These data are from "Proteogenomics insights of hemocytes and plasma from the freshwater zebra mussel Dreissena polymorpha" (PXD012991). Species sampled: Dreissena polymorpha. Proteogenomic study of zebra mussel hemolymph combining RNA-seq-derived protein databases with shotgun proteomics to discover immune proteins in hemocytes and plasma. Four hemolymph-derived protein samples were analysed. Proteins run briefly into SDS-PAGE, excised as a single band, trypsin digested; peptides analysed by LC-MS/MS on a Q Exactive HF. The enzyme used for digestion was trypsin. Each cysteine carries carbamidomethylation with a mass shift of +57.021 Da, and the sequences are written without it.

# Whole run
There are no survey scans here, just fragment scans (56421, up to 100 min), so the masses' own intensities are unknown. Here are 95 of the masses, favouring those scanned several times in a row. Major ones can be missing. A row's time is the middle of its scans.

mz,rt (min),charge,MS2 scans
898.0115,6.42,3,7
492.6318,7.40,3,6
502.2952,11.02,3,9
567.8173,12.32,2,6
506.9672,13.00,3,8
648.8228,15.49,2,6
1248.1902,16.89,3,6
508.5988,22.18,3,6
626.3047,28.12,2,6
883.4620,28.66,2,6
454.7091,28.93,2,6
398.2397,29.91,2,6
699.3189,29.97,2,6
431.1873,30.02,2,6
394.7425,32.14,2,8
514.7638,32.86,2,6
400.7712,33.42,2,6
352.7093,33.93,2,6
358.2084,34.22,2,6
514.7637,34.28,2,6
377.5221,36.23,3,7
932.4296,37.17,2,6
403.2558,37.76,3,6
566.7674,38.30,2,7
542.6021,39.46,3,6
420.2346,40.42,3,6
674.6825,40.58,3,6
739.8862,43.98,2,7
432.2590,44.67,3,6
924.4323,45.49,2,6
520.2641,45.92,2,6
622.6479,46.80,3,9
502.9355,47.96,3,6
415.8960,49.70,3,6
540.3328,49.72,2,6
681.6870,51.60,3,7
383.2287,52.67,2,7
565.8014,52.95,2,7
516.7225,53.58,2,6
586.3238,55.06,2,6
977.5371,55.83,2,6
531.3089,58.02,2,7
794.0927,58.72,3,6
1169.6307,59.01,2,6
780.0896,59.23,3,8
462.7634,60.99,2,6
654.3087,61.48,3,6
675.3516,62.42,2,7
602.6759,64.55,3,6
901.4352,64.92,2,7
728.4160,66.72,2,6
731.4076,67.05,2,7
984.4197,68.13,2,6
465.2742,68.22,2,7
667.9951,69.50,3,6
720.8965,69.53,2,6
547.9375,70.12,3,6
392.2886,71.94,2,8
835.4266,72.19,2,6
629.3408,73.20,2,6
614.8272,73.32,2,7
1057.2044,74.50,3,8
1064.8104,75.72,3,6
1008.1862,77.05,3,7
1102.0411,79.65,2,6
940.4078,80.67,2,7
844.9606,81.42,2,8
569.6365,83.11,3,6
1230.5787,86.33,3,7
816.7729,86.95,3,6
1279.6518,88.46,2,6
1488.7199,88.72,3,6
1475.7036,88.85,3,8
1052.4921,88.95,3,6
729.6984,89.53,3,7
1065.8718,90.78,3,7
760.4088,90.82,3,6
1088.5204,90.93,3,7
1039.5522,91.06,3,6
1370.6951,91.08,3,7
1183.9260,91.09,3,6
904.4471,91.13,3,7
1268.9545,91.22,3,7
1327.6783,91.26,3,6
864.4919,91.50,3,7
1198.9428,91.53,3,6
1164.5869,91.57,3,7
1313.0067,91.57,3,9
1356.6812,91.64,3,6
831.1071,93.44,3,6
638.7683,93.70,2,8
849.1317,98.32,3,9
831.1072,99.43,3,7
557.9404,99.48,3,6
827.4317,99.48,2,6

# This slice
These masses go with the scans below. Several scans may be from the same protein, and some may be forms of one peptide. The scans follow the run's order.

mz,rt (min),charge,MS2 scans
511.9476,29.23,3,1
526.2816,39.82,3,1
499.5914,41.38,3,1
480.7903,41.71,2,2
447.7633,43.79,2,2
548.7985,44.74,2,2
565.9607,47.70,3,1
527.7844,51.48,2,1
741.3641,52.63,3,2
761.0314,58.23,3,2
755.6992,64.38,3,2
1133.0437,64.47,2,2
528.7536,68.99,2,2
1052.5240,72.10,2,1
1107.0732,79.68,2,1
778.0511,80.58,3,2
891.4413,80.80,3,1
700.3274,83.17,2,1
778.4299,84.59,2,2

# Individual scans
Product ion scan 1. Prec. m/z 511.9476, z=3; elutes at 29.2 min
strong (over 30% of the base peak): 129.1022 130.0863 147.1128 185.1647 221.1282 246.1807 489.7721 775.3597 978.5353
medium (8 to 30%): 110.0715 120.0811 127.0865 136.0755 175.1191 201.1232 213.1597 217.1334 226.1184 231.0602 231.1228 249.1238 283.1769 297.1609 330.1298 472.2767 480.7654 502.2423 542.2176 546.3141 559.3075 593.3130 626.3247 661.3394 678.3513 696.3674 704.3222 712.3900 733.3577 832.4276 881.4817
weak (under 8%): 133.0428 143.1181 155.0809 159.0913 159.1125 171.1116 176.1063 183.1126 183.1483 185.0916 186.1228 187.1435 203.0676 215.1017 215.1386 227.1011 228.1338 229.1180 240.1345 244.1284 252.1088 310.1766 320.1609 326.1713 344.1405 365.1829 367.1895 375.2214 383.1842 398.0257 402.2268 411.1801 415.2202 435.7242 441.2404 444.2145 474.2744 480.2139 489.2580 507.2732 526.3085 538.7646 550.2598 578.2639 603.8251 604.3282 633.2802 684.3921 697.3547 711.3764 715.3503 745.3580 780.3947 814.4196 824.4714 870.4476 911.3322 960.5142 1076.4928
Fragment annotation:
y(1) +K: 147.1128
y(2) +V: 246.1807
y(3) +E: 375.2214
y(4) +P: 472.2767
y(5) +S: 559.3075
y(6) +H: 696.3674
y(8) +GK: 881.4817
y(8)++: 441.2404
y(9) +P: 978.5353
y(9)++: 489.7721
y(10)++ +L: 546.3141
y(11)++ +D: 603.8251
y(12)++ +D: 661.3394
b(2) +LV: 213.1597
y(1)-H2O: 129.1022
y(1)-NH3: 130.0863
y(6)-H2O: 678.3513
y(9)-H2O++: 480.7654
b(3)-H2O: 310.1766
a(2): 185.1647
internal PG-CO: 127.0865
internal PG: 155.0809
internal SP: 185.0916
internal GK: 186.1228
internal DL-CO: 201.1232
internal DD-CO: 203.0676
internal VD: 215.1017
internal PE: 227.1011
internal DL: 229.1180
internal DD: 231.0602
internal PGK: 283.1769
internal DLP: 326.1713
internal VDD: 330.1298
imm. H: 110.0715
y(11)++ isotope: 604.3282
Ranking:
#1 LVDDLPGKHSPEVK 0.99
From: glutamate dehydrogenase [NAD(P)(+)] (DPMN_024306, A0A9D4LPJ0)

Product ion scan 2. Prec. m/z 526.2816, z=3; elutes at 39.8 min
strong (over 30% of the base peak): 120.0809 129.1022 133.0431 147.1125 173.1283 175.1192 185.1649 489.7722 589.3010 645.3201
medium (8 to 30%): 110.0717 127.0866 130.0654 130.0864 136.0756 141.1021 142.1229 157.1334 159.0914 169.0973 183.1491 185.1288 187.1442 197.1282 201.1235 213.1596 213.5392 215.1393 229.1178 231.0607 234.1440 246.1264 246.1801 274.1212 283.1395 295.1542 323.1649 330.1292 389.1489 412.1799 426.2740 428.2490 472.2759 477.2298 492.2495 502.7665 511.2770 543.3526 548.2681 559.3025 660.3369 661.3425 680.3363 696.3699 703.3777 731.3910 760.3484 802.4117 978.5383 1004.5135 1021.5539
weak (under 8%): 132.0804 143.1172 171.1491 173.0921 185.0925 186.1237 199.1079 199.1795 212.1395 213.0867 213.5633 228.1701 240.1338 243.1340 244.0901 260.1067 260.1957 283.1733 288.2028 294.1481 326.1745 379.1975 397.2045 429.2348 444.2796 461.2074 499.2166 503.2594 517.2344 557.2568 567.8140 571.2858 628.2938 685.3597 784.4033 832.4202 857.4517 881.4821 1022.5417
Fragment annotation:
y(1) +K: 147.1125
y(2) +V: 246.1801
y(4) +PE: 472.2759
y(5) +S: 559.3025
y(9): 978.5383
y(9)++: 489.7722
y(12)++ +DDL: 661.3425
b(8): 881.4821
y(1)-NH3: 130.0864
a(1): 129.1022
a(2): 228.1701
internal VDD: 330.1292
imm. H: 110.0717
Ranking:
#1 (carb)-LVDDLPGKHSPEVK 0.45
#2 LVDDLPGK(carb)HSPEVK 0.35
From: glutamate dehydrogenase [NAD(P)(+)] (DPMN_024306, A0A9D4LPJ0), if the peptide is right

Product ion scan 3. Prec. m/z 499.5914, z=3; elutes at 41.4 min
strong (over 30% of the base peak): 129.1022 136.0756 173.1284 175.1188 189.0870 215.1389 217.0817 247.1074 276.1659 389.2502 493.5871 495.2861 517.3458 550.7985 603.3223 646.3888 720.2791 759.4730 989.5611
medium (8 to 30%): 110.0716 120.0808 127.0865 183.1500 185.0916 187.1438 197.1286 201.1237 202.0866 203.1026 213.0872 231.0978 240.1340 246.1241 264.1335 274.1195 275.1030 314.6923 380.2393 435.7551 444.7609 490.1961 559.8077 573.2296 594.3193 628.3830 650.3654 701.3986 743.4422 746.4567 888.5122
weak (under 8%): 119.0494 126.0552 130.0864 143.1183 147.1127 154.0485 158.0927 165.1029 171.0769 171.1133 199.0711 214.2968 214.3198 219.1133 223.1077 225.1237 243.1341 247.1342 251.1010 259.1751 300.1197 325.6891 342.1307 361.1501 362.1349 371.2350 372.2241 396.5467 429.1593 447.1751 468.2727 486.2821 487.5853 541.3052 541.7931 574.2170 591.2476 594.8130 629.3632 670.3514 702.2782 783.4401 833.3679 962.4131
Fragment annotation:
y(1) +R: 175.1188
y(2) +T: 276.1659
y(3) +I: 389.2502
y(4) +K: 517.3458
y(4)++: 259.1751
y(5) +E: 646.3888
y(6) +L: 759.4730
y(6)++: 380.2393
y(7) +E: 888.5122
y(7)++: 444.7609
y(8) +T: 989.5611
y(8)++: 495.2861
y(9)++ +E: 559.8077
y(10)++ +S: 603.3223
y(1)-NH3: 158.0927
y(3)-NH3: 372.2241
y(5)-H2O: 628.3830
y(5)-NH3: 629.3632
y(5)-H2O++: 314.6923
y(7)-H2O++: 435.7551
y(8)-H2O++: 486.2821
y(9)-H2O++: 550.7985
y(10)-H2O++: 594.3193
y(10)-NH3++: 594.8130
b(2)-H2O: 274.1195
b(2)-NH3: 275.1030
b(3)-H2O: 361.1501
b(3)-NH3: 362.1349
b(4)-H2O: 490.1961
b(6)-H2O: 720.2791
b(7)-H2O: 833.3679
b(8)-H2O: 962.4131
a(2): 264.1335
prec-H2O+++: 493.5871
internal IT-CO: 187.1438
internal SE-CO: 189.0870
internal IT-H2O: 197.1286
internal SE-H2O: 199.0711
internal ET-CO: 203.1026
internal ET-H2O: 213.0872
internal IT: 215.1389
internal SE: 217.0817
internal YS-CO: 223.1077
internal EL-H2O: 225.1237
internal ET: 231.0978
internal EL: 243.1341
internal YS: 251.1010
internal SETE: 447.1751
imm. Y: 136.0756
Ranking:
#1 QYSETELEKITR 0.99
From: glutamate dehydrogenase [NAD(P)(+)] (DPMN_024306, A0A9D4LPJ0)

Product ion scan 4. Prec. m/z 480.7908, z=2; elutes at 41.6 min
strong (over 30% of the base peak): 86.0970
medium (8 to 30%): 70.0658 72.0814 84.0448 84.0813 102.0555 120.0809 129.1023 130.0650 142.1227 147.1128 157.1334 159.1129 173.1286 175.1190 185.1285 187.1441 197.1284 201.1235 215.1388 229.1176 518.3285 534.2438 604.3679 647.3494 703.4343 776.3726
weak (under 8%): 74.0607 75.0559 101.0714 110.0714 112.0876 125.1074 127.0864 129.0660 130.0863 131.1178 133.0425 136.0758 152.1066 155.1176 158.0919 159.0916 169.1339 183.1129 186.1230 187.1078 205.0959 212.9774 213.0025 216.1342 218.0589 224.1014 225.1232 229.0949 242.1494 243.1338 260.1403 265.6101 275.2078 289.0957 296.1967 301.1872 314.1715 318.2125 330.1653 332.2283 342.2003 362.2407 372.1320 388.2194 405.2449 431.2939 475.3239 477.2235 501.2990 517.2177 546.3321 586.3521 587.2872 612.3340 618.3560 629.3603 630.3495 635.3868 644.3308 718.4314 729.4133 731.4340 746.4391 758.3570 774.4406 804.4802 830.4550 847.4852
Fragment annotation:
y(1) +K: 147.1128
y(2) +K(carb): 318.2125
y(3) +S: 405.2449
y(4) +L: 518.3285
y(6) +VE: 746.4391
y(7) +T: 847.4852
b(2) +LT: 215.1388
y(1)-H2O: 129.1023
y(1)-NH3: 130.0863
y(2)-NH3: 301.1872
y(3)-NH3: 388.2194
y(4)-NH3: 501.2990
y(5)-H2O: 629.3603
y(5)-NH3: 630.3495
y(6)-NH3: 729.4133
y(7)-NH3: 830.4550
b(2)-H2O: 197.1284
b(3)-H2O: 296.1967
a(2): 187.1441
internal TVE: 330.1653
internal VEL: 342.2003
imm. V: 72.0814
imm. T: 74.0607
imm. E-H2O: 84.0448
imm. K-NH3: 84.0813
imm. L/I: 86.0970
imm. E: 102.0555
Ranking:
#1 LTVELSK(carb)K 0.90
From: glutamate dehydrogenase [NAD(P)(+)] (DPMN_024306, A0A9D4LPJ0)

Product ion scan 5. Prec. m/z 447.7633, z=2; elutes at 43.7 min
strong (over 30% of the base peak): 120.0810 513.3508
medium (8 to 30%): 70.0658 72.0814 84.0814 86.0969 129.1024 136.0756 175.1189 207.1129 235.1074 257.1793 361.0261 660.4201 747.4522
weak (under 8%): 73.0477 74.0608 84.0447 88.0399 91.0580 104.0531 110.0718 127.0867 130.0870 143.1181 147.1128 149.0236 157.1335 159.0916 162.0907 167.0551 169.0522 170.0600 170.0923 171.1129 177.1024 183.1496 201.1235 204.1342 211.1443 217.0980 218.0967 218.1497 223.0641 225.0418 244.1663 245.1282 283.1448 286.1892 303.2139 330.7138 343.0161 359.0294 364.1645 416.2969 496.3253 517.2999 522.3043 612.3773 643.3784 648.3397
Fragment annotation:
y(1) +R: 175.1189
y(2) +K: 303.2139
y(3) +I: 416.2969
y(4) +P: 513.3508
y(4)++: 257.1793
y(5) +F: 660.4201
y(5)++: 330.7138
y(6) +S: 747.4522
b(2) +FS: 235.1074
y(2)-NH3: 286.1892
y(4)-NH3: 496.3253
b(2)-H2O: 217.0980
b(3)-H2O: 364.1645
a(2): 207.1129
internal PI-CO: 183.1496
internal PI: 211.1443
internal FP: 245.1282
imm. P: 70.0658
imm. K-NH3: 84.0814
imm. L/I: 86.0969
imm. F: 120.0810
Ranking:
#1 FSFPIKR 0.99
From: glutamate dehydrogenase [NAD(P)(+)] (DPMN_024306, A0A9D4LPJ0)

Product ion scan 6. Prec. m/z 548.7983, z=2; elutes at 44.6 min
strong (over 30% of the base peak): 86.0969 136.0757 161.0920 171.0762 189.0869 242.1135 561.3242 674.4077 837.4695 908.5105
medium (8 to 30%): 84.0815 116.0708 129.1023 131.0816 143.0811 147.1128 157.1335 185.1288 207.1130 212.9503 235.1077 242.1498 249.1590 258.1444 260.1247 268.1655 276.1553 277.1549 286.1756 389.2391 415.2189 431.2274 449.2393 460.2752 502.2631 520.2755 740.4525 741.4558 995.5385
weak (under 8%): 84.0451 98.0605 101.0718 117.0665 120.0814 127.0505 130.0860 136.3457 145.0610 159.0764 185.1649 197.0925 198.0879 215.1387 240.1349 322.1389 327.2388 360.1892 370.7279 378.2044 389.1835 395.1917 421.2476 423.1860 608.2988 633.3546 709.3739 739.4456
Fragment annotation:
y(1) +K: 147.1128
y(2) +E: 276.1553
y(3) +I: 389.2391
y(4) +A: 460.2752
y(5) +T: 561.3242
y(6) +I: 674.4077
y(7) +Y: 837.4695
y(8) +A: 908.5105
y(9) +S: 995.5385
b(2) +TS: 189.0869
b(3) +A: 260.1247
b(4) +Y: 423.1860
y(1)-H2O: 129.1023
y(1)-NH3: 130.0860
y(2)-H2O: 258.1444
b(2)-H2O: 171.0762
b(3)-H2O: 242.1135
a(2): 161.0920
a(4): 395.1917
internal SA-CO: 131.0816
internal AI-CO: 157.1335
internal SA: 159.0764
internal AI: 185.1288
internal AY-CO: 207.1130
internal IT: 215.1387
internal AY: 235.1077
internal YI-CO: 249.1590
internal ITA-H2O: 268.1655
internal YI: 277.1549
internal ITA: 286.1756
internal SAY: 322.1389
internal YIT-H2O: 360.1892
internal YIT: 378.2044
internal TAIE: 415.2189
internal AYIT: 449.2393
imm. E-H2O: 84.0451
imm. K-NH3: 84.0815
imm. L/I: 86.0969
imm. Y: 136.0757
Ranking:
#1 TSAYITAIEK 0.99
From: glutamate dehydrogenase [NAD(P)(+)] (DPMN_024306, A0A9D4LPJ0)

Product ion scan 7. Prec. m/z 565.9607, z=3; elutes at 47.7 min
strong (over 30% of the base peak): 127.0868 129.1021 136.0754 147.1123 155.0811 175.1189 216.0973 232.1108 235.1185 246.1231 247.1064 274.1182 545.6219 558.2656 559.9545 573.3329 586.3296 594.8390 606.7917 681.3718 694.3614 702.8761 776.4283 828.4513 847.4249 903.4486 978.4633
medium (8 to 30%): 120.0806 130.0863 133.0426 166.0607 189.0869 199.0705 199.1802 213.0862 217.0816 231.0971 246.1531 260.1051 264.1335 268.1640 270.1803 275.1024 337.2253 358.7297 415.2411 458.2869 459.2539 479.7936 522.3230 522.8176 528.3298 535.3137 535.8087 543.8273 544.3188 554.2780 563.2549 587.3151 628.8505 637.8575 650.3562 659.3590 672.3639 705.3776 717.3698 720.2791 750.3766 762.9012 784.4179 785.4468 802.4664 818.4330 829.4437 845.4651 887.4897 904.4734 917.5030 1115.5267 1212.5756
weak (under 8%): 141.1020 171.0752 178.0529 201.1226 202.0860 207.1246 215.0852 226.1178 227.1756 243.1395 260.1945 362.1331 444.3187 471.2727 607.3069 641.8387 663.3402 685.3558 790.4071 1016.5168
Relative to scan 3, this peptide measures about 199.11 Da heavier. Recurring here: that scan's y(1). Moved by the same mass, divided by the ion's charge: that scan's y(4)++ to 358.7297 (y(5)++ here), y(6)++ to 479.7936 (y(7)++ here), y(7)++ to 544.3188 (y(8)++ here), y(8)++ to 594.8390 (y(9)++ here), y(9)++ to 659.3590 (y(10)++ here).
Fragment annotation:
y(1) +R: 175.1189
y(5)++: 358.7297
y(7)++ +LE: 479.7936
y(8)++ +E: 544.3188
y(9)++ +T: 594.8390
y(10)++ +E: 659.3590
y(11)++ +S: 702.8761
y(3)-NH3: 415.2411
y(4)-NH3: 528.3298
y(8)-H2O++: 535.3137
y(9)-NH3++: 586.3296
y(10)-H2O++: 650.3562
y(11)-NH3++: 694.3614
b(2)-H2O: 274.1182
b(2)-NH3: 275.1024
b(3)-NH3: 362.1331
b(6)-H2O: 720.2791
a(2): 264.1335
prec-H2O+++: 559.9545
imm. Y: 136.0754
Ranking:
#1 QYSETELEK(carb)ITRR 0.85
From: glutamate dehydrogenase [NAD(P)(+)] (DPMN_024306, A0A9D4LPJ0)

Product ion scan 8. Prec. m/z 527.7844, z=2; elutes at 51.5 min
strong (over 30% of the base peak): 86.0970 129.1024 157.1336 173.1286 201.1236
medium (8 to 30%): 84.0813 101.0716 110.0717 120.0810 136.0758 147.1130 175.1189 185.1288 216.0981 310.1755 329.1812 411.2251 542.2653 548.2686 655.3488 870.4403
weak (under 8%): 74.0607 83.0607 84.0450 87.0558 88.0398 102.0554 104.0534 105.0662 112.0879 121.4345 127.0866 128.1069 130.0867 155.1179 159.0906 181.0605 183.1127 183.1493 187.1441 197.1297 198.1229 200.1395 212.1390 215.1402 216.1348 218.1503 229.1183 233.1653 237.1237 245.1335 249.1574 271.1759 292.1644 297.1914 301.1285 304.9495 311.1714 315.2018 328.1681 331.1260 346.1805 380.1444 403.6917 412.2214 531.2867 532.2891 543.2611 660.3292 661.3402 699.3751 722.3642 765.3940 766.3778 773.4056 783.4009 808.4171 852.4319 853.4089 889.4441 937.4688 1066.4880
Fragment annotation:
y(1) +K: 147.1130
y(2) +Y: 310.1755
y(3) +T: 411.2251
y(4) +M: 542.2653
y(5) +L: 655.3488
y(6) +Q: 783.4009
y(7) +S: 870.4403
b(2) +AL: 185.1288
y(1)-H2O: 129.1024
y(1)-NH3: 130.0867
y(2)-H2O: 292.1644
y(6)-H2O: 765.3940
y(6)-NH3: 766.3778
y(7)-H2O: 852.4319
y(7)-NH3: 853.4089
a(2): 157.1336
internal LS-CO: 173.1286
internal LS-H2O: 183.1127
internal LS: 201.1236
internal SQ: 216.0981
internal LM: 245.1335
internal LSQ-H2O: 311.1714
internal LMT-H2O: 328.1681
internal LSQ: 329.1812
internal LMT: 346.1805
imm. T: 74.0607
imm. Q-NH3: 84.0450
imm. K-NH3: 84.0813
imm. L/I: 86.0970
imm. Q: 101.0716
imm. M: 104.0534
imm. Y: 136.0758
Ranking:
#1 ALSQLMTYK 0.99
From: glutamate dehydrogenase [NAD(P)(+)] (DPMN_024306, A0A9D4LPJ0)

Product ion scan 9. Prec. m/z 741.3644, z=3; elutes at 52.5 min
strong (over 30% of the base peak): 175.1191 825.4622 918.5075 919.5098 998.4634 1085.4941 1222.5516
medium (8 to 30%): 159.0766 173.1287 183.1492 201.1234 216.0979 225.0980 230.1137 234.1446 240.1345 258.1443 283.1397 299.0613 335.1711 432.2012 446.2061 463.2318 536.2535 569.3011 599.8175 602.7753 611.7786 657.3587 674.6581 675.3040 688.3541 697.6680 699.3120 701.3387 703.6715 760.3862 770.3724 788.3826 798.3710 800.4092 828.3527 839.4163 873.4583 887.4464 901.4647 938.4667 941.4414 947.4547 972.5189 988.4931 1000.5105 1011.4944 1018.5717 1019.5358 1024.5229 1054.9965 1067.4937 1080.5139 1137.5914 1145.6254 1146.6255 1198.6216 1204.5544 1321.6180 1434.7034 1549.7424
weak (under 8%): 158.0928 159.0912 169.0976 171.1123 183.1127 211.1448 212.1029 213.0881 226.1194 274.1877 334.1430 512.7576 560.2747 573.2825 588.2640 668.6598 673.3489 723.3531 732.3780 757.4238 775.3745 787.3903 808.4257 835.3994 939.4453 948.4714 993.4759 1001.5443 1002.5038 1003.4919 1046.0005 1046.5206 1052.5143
Fragment annotation:
y(1) +R: 175.1191
y(4) +TME: 536.2535
y(5) +Y: 699.3120
y(6) +E: 828.3527
y(7) +L: 941.4414
y(8) +G: 998.4634
y(9) +S: 1085.4941
y(10) +H: 1222.5516
y(10)++: 611.7786
y(11) +V: 1321.6180
y(12) +I: 1434.7034
y(13) +D: 1549.7424
y(13)++: 775.3745
y(14)++ +K: 839.4163
y(16)++ +SE: 947.4547
y(18)++ +GA: 1011.4944
y(18)+++: 674.6581
y(19)++ +S: 1054.9965
y(19)+++: 703.6715
b(2) +IS: 201.1234
b(3) +G: 258.1443
b(7): 673.3489
b(8) +D: 788.3826
b(9) +I: 901.4647
b(11) +VH: 1137.5914
b(11)++: 569.3011
y(1)-NH3: 158.0928
y(9)-H2O: 1067.4937
y(10)-H2O: 1204.5544
y(10)-H2O++: 602.7753
y(19)-H2O++: 1046.0005
b(2)-H2O: 183.1127
b(3)-H2O: 240.1345
b(8)-H2O: 770.3724
b(16)-NH3++: 835.3994
a(2): 173.1287
a(8): 760.3862
internal AS: 159.0766
internal GL: 171.1123
internal SGA: 216.0979
internal HS: 225.0980
Ranking:
#1 ISGASEKDIVHSGLEYTMER 0.99
From: glutamate dehydrogenase [NAD(P)(+)] (DPMN_024306, A0A9D4LPJ0)

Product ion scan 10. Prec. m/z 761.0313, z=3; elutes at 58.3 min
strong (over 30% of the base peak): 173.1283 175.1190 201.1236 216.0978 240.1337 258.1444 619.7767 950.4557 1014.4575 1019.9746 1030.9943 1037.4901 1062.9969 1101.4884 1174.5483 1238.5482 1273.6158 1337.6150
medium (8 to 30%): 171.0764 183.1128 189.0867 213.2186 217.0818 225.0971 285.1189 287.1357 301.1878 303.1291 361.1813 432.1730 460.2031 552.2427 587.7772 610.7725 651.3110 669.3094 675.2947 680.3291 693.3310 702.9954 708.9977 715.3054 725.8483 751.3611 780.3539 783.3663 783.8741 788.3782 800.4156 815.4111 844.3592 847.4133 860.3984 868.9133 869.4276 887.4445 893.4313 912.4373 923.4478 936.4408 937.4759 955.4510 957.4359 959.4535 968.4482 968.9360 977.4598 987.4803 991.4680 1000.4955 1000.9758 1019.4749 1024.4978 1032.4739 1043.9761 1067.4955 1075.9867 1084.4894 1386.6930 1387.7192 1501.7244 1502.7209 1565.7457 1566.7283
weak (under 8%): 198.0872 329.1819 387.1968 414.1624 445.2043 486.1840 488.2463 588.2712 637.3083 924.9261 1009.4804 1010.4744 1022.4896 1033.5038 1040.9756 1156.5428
Relative to scan 9, the neutral mass is about 59.00 Da heavier. The peaks in common include scan 9's b(2), b(3) and y(1). Shifted by that mass, divided by the ion's charge: that scan's y(14)++ to 868.9133, y(18)++ to 1040.9756, y(19)++ to 1084.4894.
Fragment annotation:
y(1) +R: 175.1190
y(4) +TM(ox)E: 552.2427
y(5) +Y: 715.3054
y(6) +E: 844.3592
y(7) +L: 957.4359
y(8) +G: 1014.4575
y(9) +S: 1101.4884
y(10) +H: 1238.5482
y(10)++: 619.7767
y(11) +V: 1337.6150
y(11)++: 669.3094
y(12)++ +I: 725.8483
y(13)++ +D: 783.3663
y(14)++ +K(carb): 868.9133
y(18)++: 1040.9756
y(19)++ +S: 1084.4894
b(2) +IS: 201.1236
b(3) +G: 258.1444
b(4) +A: 329.1819
y(2)-NH3: 287.1357
y(3)-CH4SO: 387.1968
y(4)-CH4SO: 488.2463
y(5)-CH4SO: 651.3110
y(6)-CH4SO: 780.3539
y(6)-NH3++: 414.1624
y(7)-CH4SO: 893.4313
y(8)-CH4SO: 950.4557
y(9)-CH4SO: 1037.4901
y(10)-CH4SO: 1174.5483
y(10)-CH4SO++: 587.7772
y(10)-H2O++: 610.7725
y(11)-CH4SO: 1273.6158
y(11)-CH4SO++: 637.3083
y(12)-CH4SO: 1386.6930
y(13)-CH4SO: 1501.7244
y(14)-NH3++: 860.3984
y(15)-NH3++: 924.9261
y(16)-NH3++: 968.4482
y(18)-NH3++: 1032.4739
y(19)-NH3++: 1075.9867
b(2)-H2O: 183.1128
b(3)-H2O: 240.1337
a(2): 173.1283
a(4): 301.1878
internal SE-CO: 189.0867
internal SGA-H2O: 198.0872
internal SGA: 216.0978
internal SE: 217.0818
internal HS: 225.0971
internal SGAS: 303.1291
y(13)++ isotope: 783.8741
y(13)-CH4SO isotope: 1502.7209
Ranking:
#1 ISGASEK(carb)DIVHSGLEYTM(ox)ER 0.90
From: glutamate dehydrogenase [NAD(P)(+)] (DPMN_024306, A0A9D4LPJ0)

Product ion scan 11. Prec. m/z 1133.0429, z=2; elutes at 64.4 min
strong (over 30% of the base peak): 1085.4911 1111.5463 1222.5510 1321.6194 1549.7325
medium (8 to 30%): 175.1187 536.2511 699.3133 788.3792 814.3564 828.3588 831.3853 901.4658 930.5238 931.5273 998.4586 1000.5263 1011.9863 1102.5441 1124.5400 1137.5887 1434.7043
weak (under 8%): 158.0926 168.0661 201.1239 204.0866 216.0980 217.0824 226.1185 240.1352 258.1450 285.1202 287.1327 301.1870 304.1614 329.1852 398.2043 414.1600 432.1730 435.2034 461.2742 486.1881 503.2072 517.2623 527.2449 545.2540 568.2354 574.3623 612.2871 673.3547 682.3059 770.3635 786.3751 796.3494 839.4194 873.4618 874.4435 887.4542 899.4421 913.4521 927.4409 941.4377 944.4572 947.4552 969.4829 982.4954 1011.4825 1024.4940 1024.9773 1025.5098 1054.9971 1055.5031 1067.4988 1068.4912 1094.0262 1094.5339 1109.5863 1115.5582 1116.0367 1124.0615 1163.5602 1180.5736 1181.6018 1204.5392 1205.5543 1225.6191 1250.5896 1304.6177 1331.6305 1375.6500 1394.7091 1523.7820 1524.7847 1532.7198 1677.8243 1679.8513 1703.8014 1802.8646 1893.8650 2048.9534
Fragment annotation: no ion series assigned
Ranking: unidentified

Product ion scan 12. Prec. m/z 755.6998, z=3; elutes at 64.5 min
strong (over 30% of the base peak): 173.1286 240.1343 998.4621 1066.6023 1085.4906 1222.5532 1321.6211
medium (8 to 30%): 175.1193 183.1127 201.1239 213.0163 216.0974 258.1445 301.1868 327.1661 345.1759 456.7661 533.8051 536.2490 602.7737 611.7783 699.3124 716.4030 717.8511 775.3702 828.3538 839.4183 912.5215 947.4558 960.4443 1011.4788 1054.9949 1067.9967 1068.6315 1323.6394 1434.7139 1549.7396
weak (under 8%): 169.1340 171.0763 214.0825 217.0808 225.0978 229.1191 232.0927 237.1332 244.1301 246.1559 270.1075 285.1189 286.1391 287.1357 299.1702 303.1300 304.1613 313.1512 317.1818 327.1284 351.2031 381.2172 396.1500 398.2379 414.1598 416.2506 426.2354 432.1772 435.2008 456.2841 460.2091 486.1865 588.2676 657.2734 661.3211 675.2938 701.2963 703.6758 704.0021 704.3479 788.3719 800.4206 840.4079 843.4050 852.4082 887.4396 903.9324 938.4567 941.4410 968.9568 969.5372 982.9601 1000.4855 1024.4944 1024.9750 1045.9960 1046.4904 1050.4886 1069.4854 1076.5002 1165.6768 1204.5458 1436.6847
Fragment annotation: no ion series assigned
Ranking: no reliable match

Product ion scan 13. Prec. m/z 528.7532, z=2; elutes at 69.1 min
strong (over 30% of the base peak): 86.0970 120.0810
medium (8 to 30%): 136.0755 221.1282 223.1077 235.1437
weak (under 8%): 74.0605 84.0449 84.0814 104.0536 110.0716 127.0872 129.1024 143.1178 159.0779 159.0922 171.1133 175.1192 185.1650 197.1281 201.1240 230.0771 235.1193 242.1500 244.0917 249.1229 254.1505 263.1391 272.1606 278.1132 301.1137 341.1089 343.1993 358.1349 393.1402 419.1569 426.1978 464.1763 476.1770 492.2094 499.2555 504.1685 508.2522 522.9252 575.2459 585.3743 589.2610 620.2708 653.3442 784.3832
Fragment annotation:
y(2) +FG: 223.1077
b(2) +VY: 263.1391
b(4) +ND: 492.2094
b(6) +AG: 620.2708
a(2): 235.1437
internal GL-CO: 143.1178
internal GL: 171.1133
internal TF-CO: 221.1282
internal ND: 230.0771
internal AGL: 242.1500
internal DAG: 244.0917
internal TF: 249.1229
internal GLT-H2O: 254.1505
internal GLT: 272.1606
internal YN: 278.1132
internal NDA: 301.1137
internal AGLT: 343.1993
internal NDAG: 358.1349
internal YND: 393.1402
internal YNDA: 464.1763
imm. T: 74.0605
imm. L/I: 86.0970
imm. F: 120.0810
imm. Y: 136.0755
Ranking:
#1 VYNDAGLTFG 0.90
From: glutamate dehydrogenase [NAD(P)(+)] (DPMN_024306, A0A9D4LPJ0)

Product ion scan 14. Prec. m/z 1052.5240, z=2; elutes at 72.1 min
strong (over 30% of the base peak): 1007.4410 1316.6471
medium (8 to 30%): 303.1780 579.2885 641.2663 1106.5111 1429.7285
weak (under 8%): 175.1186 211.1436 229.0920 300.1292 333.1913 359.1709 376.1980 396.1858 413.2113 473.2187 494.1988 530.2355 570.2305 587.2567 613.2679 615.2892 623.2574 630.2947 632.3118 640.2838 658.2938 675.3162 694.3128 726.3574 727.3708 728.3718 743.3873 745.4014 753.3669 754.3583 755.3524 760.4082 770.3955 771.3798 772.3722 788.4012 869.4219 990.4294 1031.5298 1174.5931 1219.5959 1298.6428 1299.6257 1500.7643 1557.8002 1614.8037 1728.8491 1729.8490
Fragment annotation:
y(1) +R: 175.1186
y(2) +Q: 303.1780
y(4) +FE: 579.2885
y(5) +D: 694.3128
y(8) +PSE: 1007.4410
y(9) +V: 1106.5111
y(10) +I: 1219.5959
y(11) +P: 1316.6471
y(12) +I: 1429.7285
y(13) +A: 1500.7643
y(14) +G: 1557.8002
y(15) +G: 1614.8037
y(16) +N: 1728.8491
b(3) +FGK(carb): 376.1980
b(7): 675.3162
b(8) +I: 788.4012
y(11)-H2O: 1298.6428
y(11)-NH3: 1299.6257
b(3)-NH3: 359.1709
b(4)-NH3: 473.2187
b(5)-NH3: 530.2355
b(6)-NH3: 587.2567
b(7)-NH3: 658.2938
b(8)-H2O: 770.3955
b(8)-NH3: 771.3798
a(8): 760.4082
internal IP: 211.1436
internal NGG: 229.0920
internal NGGA: 300.1292
y(16) isotope: 1729.8490
Ranking:
#1 FGK(carb)NGGAIPIVPSEDFEQR 0.75
#2 (carb)-FGKNGGAIPIVPSEDFEQR 0.10
From: glutamate dehydrogenase [NAD(P)(+)] (DPMN_024306, A0A9D4LPJ0)

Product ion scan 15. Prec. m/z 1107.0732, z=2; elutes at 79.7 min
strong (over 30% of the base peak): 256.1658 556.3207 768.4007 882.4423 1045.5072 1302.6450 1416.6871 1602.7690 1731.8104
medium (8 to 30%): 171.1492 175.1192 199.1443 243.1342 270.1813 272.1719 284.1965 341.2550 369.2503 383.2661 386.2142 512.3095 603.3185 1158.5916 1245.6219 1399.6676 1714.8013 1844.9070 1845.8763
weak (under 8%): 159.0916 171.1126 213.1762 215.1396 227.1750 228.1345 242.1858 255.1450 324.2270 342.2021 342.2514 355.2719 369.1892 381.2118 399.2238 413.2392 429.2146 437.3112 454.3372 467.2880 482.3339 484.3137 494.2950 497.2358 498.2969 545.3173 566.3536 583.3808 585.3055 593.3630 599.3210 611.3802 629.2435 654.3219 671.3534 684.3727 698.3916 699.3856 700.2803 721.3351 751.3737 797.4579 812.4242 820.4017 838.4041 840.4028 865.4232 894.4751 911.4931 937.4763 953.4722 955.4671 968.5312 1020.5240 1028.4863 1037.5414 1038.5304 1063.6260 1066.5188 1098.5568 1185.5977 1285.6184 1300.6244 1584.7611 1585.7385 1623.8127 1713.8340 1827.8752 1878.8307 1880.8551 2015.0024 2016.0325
Fragment annotation:
y(1) +R: 175.1192
y(2) +P: 272.1719
y(3) +N: 386.2142
y(5) +GI: 556.3207
y(6) +D: 671.3534
y(7) +P: 768.4007
y(8) +N: 882.4423
y(9) +Y: 1045.5072
y(10) +I: 1158.5916
y(11) +S: 1245.6219
y(12) +G: 1302.6450
y(13) +N: 1416.6871
y(14) +W: 1602.7690
y(15) +E: 1731.8104
y(16) +L: 1844.9070
y(18) +GI: 2015.0024
b(2) +VV: 199.1443
b(3) +G: 256.1658
b(4) +I: 369.2503
b(5) +L: 482.3339
b(6) +E: 611.3802
b(7) +W: 797.4579
b(8) +N: 911.4931
y(2)-NH3: 255.1450
y(3)-NH3: 369.1892
y(6)-NH3: 654.3219
y(7)-NH3: 751.3737
y(8)-NH3: 865.4232
y(9)-NH3: 1028.4863
y(12)-NH3: 1285.6184
y(13)-NH3: 1399.6676
y(14)-H2O: 1584.7611
y(14)-NH3: 1585.7385
y(16)-NH3: 1827.8752
b(6)-H2O: 593.3630
b(8)-NH3: 894.4751
b(10)-H2O: 1037.5414
b(10)-NH3: 1038.5304
a(2): 171.1492
a(4): 341.2550
a(5): 454.3372
a(6): 583.3808
prec-NH3++: 1098.5568
internal GI: 171.1126
internal LE-CO: 215.1396
internal IL: 227.1750
internal IN: 228.1345
internal LE: 243.1342
internal VGI: 270.1813
internal GIL: 284.1965
internal VGIL: 383.2661
internal GILE: 413.2392
internal LEW: 429.2146
internal PDGIN: 497.2358
imm. W: 159.0916
Ranking:
#1 VVGILEWNGSIYNPDGINPR 0.99
From: glutamate dehydrogenase [NAD(P)(+)] (DPMN_024306, A0A9D4LPJ0)

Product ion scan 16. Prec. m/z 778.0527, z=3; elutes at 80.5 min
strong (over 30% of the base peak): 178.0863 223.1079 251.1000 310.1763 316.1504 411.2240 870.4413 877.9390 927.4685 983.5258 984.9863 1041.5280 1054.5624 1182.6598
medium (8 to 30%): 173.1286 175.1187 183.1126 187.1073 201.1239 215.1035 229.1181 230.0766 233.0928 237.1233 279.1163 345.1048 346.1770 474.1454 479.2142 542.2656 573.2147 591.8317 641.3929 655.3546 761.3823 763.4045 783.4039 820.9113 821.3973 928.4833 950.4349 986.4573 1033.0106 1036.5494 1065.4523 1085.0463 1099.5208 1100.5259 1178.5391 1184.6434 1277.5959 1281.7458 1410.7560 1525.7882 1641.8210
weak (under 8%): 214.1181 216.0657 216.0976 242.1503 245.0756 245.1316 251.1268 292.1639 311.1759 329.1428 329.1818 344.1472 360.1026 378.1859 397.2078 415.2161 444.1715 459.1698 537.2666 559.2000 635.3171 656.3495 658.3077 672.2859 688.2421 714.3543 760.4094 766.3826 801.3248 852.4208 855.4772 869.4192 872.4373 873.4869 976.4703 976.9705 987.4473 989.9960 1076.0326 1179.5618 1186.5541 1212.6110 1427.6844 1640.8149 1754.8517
Compared with scan 8, this peptide measures about 1277.58 Da heavier. Shared peaks include scan 8's y(2), y(3), y(4), y(5), y(6) and y(7).
Fragment annotation:
y(2) +YK: 310.1763
y(3) +T: 411.2240
y(4) +M: 542.2656
y(5) +L: 655.3546
y(6) +Q: 783.4039
y(7) +S: 870.4413
y(8) +L: 983.5258
y(9) +A: 1054.5624
y(10) +K: 1182.6598
y(10)++: 591.8317
y(11) +V: 1281.7458
y(12) +E: 1410.7560
y(13) +D: 1525.7882
y(13)++: 763.4045
y(14) +D: 1640.8149
y(14)++: 820.9113
y(15) +N: 1754.8517
y(15)++: 877.9390
y(16)++ +V: 927.4685
y(17)++ +D: 984.9863
y(18)++ +L: 1041.5280
y(19)++ +S: 1085.0463
b(2) +YS: 251.1000
b(4) +LD: 479.2142
y(2)-H2O: 292.1639
y(6)-NH3: 766.3826
y(7)-H2O: 852.4208
y(9)-H2O: 1036.5494
y(15)-NH3++: 869.4192
y(17)-NH3++: 976.4703
y(18)-NH3++: 1033.0106
y(19)-H2O++: 1076.0326
b(2)-H2O: 233.0928
b(3)-H2O: 346.1770
a(2): 223.1079
internal SL-CO: 173.1286
internal SL-H2O: 183.1126
internal DV-CO: 187.1073
internal SL: 201.1239
internal VN: 214.1181
internal DV: 215.1035
internal SQ: 216.0976
internal LD: 229.1181
internal ND: 230.0766
internal QL: 242.1503
internal DE: 245.0756
internal LM: 245.1316
internal SLD: 316.1504
internal LSQ: 329.1818
internal DEV: 344.1472
internal NDD: 345.1048
internal DDE: 360.1026
internal SLDV: 415.2161
internal DVND: 444.1715
internal DDEV: 459.1698
internal NDDE: 474.1454
y(17)-NH3++ isotope: 976.9705
Ranking:
#1 YSLDVNDDEVKALSQLMTYK 0.99
From: glutamate dehydrogenase [NAD(P)(+)] (DPMN_024306, A0A9D4LPJ0)
Probable second peptide in the scan: MFVLDEADEMLSR (2+, m/z 778.36): y(1) 175.1187, b(2) 279.1163, b(3) 378.1859, y(5) 635.3171, y(9) 1065.4523, y(10) 1178.5391

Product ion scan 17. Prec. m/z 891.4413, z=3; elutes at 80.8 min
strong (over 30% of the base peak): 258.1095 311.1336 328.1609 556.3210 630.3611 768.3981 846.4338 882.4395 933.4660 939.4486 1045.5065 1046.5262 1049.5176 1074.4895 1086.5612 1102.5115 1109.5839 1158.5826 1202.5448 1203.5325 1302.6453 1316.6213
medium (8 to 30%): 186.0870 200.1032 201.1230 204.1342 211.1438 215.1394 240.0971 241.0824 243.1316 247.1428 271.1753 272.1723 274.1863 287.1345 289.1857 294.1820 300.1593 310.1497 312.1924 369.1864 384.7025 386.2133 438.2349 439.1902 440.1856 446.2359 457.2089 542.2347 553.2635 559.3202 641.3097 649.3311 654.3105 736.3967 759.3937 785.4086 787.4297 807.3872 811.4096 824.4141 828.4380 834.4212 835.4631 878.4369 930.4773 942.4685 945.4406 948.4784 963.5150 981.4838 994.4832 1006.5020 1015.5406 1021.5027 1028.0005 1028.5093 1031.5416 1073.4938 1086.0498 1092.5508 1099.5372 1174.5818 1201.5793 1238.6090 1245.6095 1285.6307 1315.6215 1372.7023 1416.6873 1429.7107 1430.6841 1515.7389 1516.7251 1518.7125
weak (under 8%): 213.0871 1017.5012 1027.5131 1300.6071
Fragment annotation:
y(2) +PR: 272.1723
y(3) +N: 386.2133
y(5) +GI: 556.3210
y(7) +PD: 768.3981
y(7)++: 384.7025
y(8) +N: 882.4395
y(9) +Y: 1045.5065
y(10) +I: 1158.5826
y(11) +S: 1245.6095
y(12) +G: 1302.6453
y(13) +N: 1416.6873
b(8): 828.4380
y(3)-NH3: 369.1864
y(6)-NH3: 654.3105
y(12)-NH3: 1285.6307
b(5)-NH3: 542.2347
b(6)-NH3: 641.3097
b(8)-NH3: 811.4096
Ranking:
#1 AGCK(carb)VVGILEWNGSIYNPDGINPR 0.40
From: glutamate dehydrogenase [NAD(P)(+)] (DPMN_024306, A0A9D4LPJ0), if the peptide is right

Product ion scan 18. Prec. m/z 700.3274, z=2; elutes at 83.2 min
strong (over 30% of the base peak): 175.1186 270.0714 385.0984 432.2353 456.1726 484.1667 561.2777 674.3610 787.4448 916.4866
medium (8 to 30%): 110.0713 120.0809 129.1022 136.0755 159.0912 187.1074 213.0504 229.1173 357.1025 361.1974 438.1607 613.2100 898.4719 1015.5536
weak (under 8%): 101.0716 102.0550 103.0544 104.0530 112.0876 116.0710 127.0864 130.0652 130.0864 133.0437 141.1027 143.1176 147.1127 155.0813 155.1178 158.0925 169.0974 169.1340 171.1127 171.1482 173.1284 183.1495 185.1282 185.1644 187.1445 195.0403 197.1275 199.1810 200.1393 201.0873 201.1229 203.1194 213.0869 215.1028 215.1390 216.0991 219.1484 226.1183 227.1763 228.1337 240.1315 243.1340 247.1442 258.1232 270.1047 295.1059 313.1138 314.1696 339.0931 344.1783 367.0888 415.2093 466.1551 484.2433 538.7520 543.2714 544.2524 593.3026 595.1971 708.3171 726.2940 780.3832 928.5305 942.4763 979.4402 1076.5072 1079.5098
Fragment annotation:
y(1) +R: 175.1186
y(2) +W: 361.1974
y(3) +A: 432.2353
y(4) +E: 561.2777
y(5) +I: 674.3610
y(6) +I: 787.4448
y(7) +E: 916.4866
y(8) +V: 1015.5536
b(2) +DN(-nh3): 213.0504
b(3) +G: 270.0714
b(4) +D: 385.0984
b(5) +V: 484.1667
b(6) +E: 613.2100
b(7) +I: 726.2940
y(1)-NH3: 158.0925
y(3)-NH3: 415.2093
y(4)-H2O: 543.2714
y(4)-NH3: 544.2524
y(7)-H2O: 898.4719
b(2)-H2O: 195.0403
b(4)-H2O: 367.0888
b(5)-H2O: 466.1551
b(6)-H2O: 595.1971
a(4): 357.1025
a(5): 456.1726
internal DV-CO: 187.1074
internal II-CO: 199.1810
internal EA: 201.0873
internal VE-CO: 201.1229
internal DV: 215.1028
internal EI-CO: 215.1390
internal II: 227.1763
internal VE: 229.1173
internal EI: 243.1340
internal AW: 258.1232
internal IEA: 314.1696
imm. E: 102.0550
imm. R-NH3: 112.0876
imm. W: 159.0912
Ranking:
#1 DN(-nh3)GDVEIIEAWR 0.75
From: glutamate dehydrogenase [NAD(P)(+)] (DPMN_024306, A0A9D4LPJ0), if the peptide is right

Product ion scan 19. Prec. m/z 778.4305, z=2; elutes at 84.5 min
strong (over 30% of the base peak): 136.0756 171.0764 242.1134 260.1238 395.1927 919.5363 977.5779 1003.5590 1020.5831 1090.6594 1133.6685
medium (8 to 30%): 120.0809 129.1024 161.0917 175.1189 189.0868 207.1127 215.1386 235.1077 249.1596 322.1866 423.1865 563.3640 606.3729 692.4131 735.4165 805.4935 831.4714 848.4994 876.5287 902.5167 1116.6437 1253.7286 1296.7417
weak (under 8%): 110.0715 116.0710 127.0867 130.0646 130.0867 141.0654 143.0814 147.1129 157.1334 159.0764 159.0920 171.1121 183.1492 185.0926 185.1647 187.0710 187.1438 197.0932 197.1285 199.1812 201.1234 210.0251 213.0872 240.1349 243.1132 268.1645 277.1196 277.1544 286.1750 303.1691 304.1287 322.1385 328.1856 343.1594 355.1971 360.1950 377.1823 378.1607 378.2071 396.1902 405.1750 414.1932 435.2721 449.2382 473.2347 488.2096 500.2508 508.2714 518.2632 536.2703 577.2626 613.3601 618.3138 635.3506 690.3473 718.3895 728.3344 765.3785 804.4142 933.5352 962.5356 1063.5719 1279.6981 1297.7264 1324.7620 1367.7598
Against scan 6, the neutral mass is about 459.26 Da heavier. Recurring here: that scan's b(2), b(3) and b(4). Shifted by that mass: scan 6's y(1) to 606.3729 (y(4) here), y(2) to 735.4165 (y(5) here), y(3) to 848.4994 (y(6) here), y(4) to 919.5363 (y(7) here), y(5) to 1020.5831 (y(8) here).
Fragment annotation:
y(1) +R: 175.1189
y(2) +F: 322.1866
y(3) +I: 435.2721
y(4) +K(carb): 606.3729
y(5) +E: 735.4165
y(6) +I: 848.4994
y(7) +A: 919.5363
y(8) +T: 1020.5831
y(9) +I: 1133.6685
y(10) +Y: 1296.7417
y(11) +A: 1367.7598
b(2) +TS: 189.0868
b(3) +A: 260.1238
b(4) +Y: 423.1865
b(5) +I: 536.2703
y(5)-NH3: 718.3895
y(6)-NH3: 831.4714
y(7)-NH3: 902.5167
y(8)-NH3: 1003.5590
y(9)-NH3: 1116.6437
y(10)-NH3: 1279.6981
b(2)-H2O: 171.0764
b(3)-H2O: 242.1134
b(4)-H2O: 405.1750
b(5)-H2O: 518.2632
b(7)-H2O: 690.3473
a(2): 161.0917
a(4): 395.1927
internal SA-H2O: 141.0654
internal SA: 159.0764
internal IT-CO: 187.1438
internal IT-H2O: 197.1285
internal AY-CO: 207.1127
internal IT: 215.1386
internal AY: 235.1077
internal YI-CO: 249.1596
internal ITA-H2O: 268.1645
internal YI: 277.1544
internal ITA: 286.1750
internal SAY-H2O: 304.1287
internal SAY: 322.1385
internal AYIT: 449.2382
imm. F: 120.0809
imm. Y: 136.0756
Ranking:
#1 TSAYITAIEK(carb)IFR 0.90
From: glutamate dehydrogenase [NAD(P)(+)] (DPMN_024306, A0A9D4LPJ0)

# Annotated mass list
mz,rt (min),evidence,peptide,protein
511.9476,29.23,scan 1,LVDDLPGKHSPEVK,glutamate dehydrogenase [NAD(P)(+)] (A0A9D4LPJ0)
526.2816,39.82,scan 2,(carb)-LVDDLPGKHSPEVK (only a guess),"glutamate dehydrogenase [NAD(P)(+)] (A0A9D4LPJ0), if the peptide is right"
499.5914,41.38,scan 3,QYSETELEKITR,glutamate dehydrogenase [NAD(P)(+)] (A0A9D4LPJ0)
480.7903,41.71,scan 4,LTVELSK(carb)K,glutamate dehydrogenase [NAD(P)(+)] (A0A9D4LPJ0)
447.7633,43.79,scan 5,FSFPIKR,glutamate dehydrogenase [NAD(P)(+)] (A0A9D4LPJ0)
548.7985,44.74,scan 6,TSAYITAIEK,glutamate dehydrogenase [NAD(P)(+)] (A0A9D4LPJ0)
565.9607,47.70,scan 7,QYSETELEK(carb)ITRR,glutamate dehydrogenase [NAD(P)(+)] (A0A9D4LPJ0)
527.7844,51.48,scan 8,ALSQLMTYK,glutamate dehydrogenase [NAD(P)(+)] (A0A9D4LPJ0)
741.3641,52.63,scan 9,ISGASEKDIVHSGLEYTMER,glutamate dehydrogenase [NAD(P)(+)] (A0A9D4LPJ0)
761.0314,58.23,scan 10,ISGASEK(carb)DIVHSGLEYTM(ox)ER,glutamate dehydrogenase [NAD(P)(+)] (A0A9D4LPJ0)
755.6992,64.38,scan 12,unknown,-
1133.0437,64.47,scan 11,unknown,-
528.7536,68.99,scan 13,VYNDAGLTFG,glutamate dehydrogenase [NAD(P)(+)] (A0A9D4LPJ0)
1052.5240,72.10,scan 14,FGK(carb)NGGAIPIVPSEDFEQR (site uncertain),glutamate dehydrogenase [NAD(P)(+)] (A0A9D4LPJ0)
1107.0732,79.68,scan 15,VVGILEWNGSIYNPDGINPR,glutamate dehydrogenase [NAD(P)(+)] (A0A9D4LPJ0)
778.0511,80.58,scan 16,YSLDVNDDEVKALSQLMTYK,glutamate dehydrogenase [NAD(P)(+)] (A0A9D4LPJ0)
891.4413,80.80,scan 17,AGCK(carb)VVGILEWNGSIYNPDGINPR (only a guess),"glutamate dehydrogenase [NAD(P)(+)] (A0A9D4LPJ0), if the peptide is right"
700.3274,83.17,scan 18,DN(-nh3)GDVEIIEAWR (uncertain),"glutamate dehydrogenase [NAD(P)(+)] (A0A9D4LPJ0), if the peptide is right"
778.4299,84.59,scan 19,TSAYITAIEK(carb)IFR,glutamate dehydrogenase [NAD(P)(+)] (A0A9D4LPJ0)

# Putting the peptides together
- Scans 1, 3, 4, 5, 6, 7, 8, 9, 10, 13, 14, 15, 16 and 19: 13 peptides of glutamate dehydrogenase [NAD(P)(+)] (DPMN_024306, A0A9D4LPJ0). These scans cover residues 70-83, 103-109, 137-156, 177-197, 312-331, 463-501 and 521-543 of its 543 residues. Scans 2, 17 and 18 may belong here too.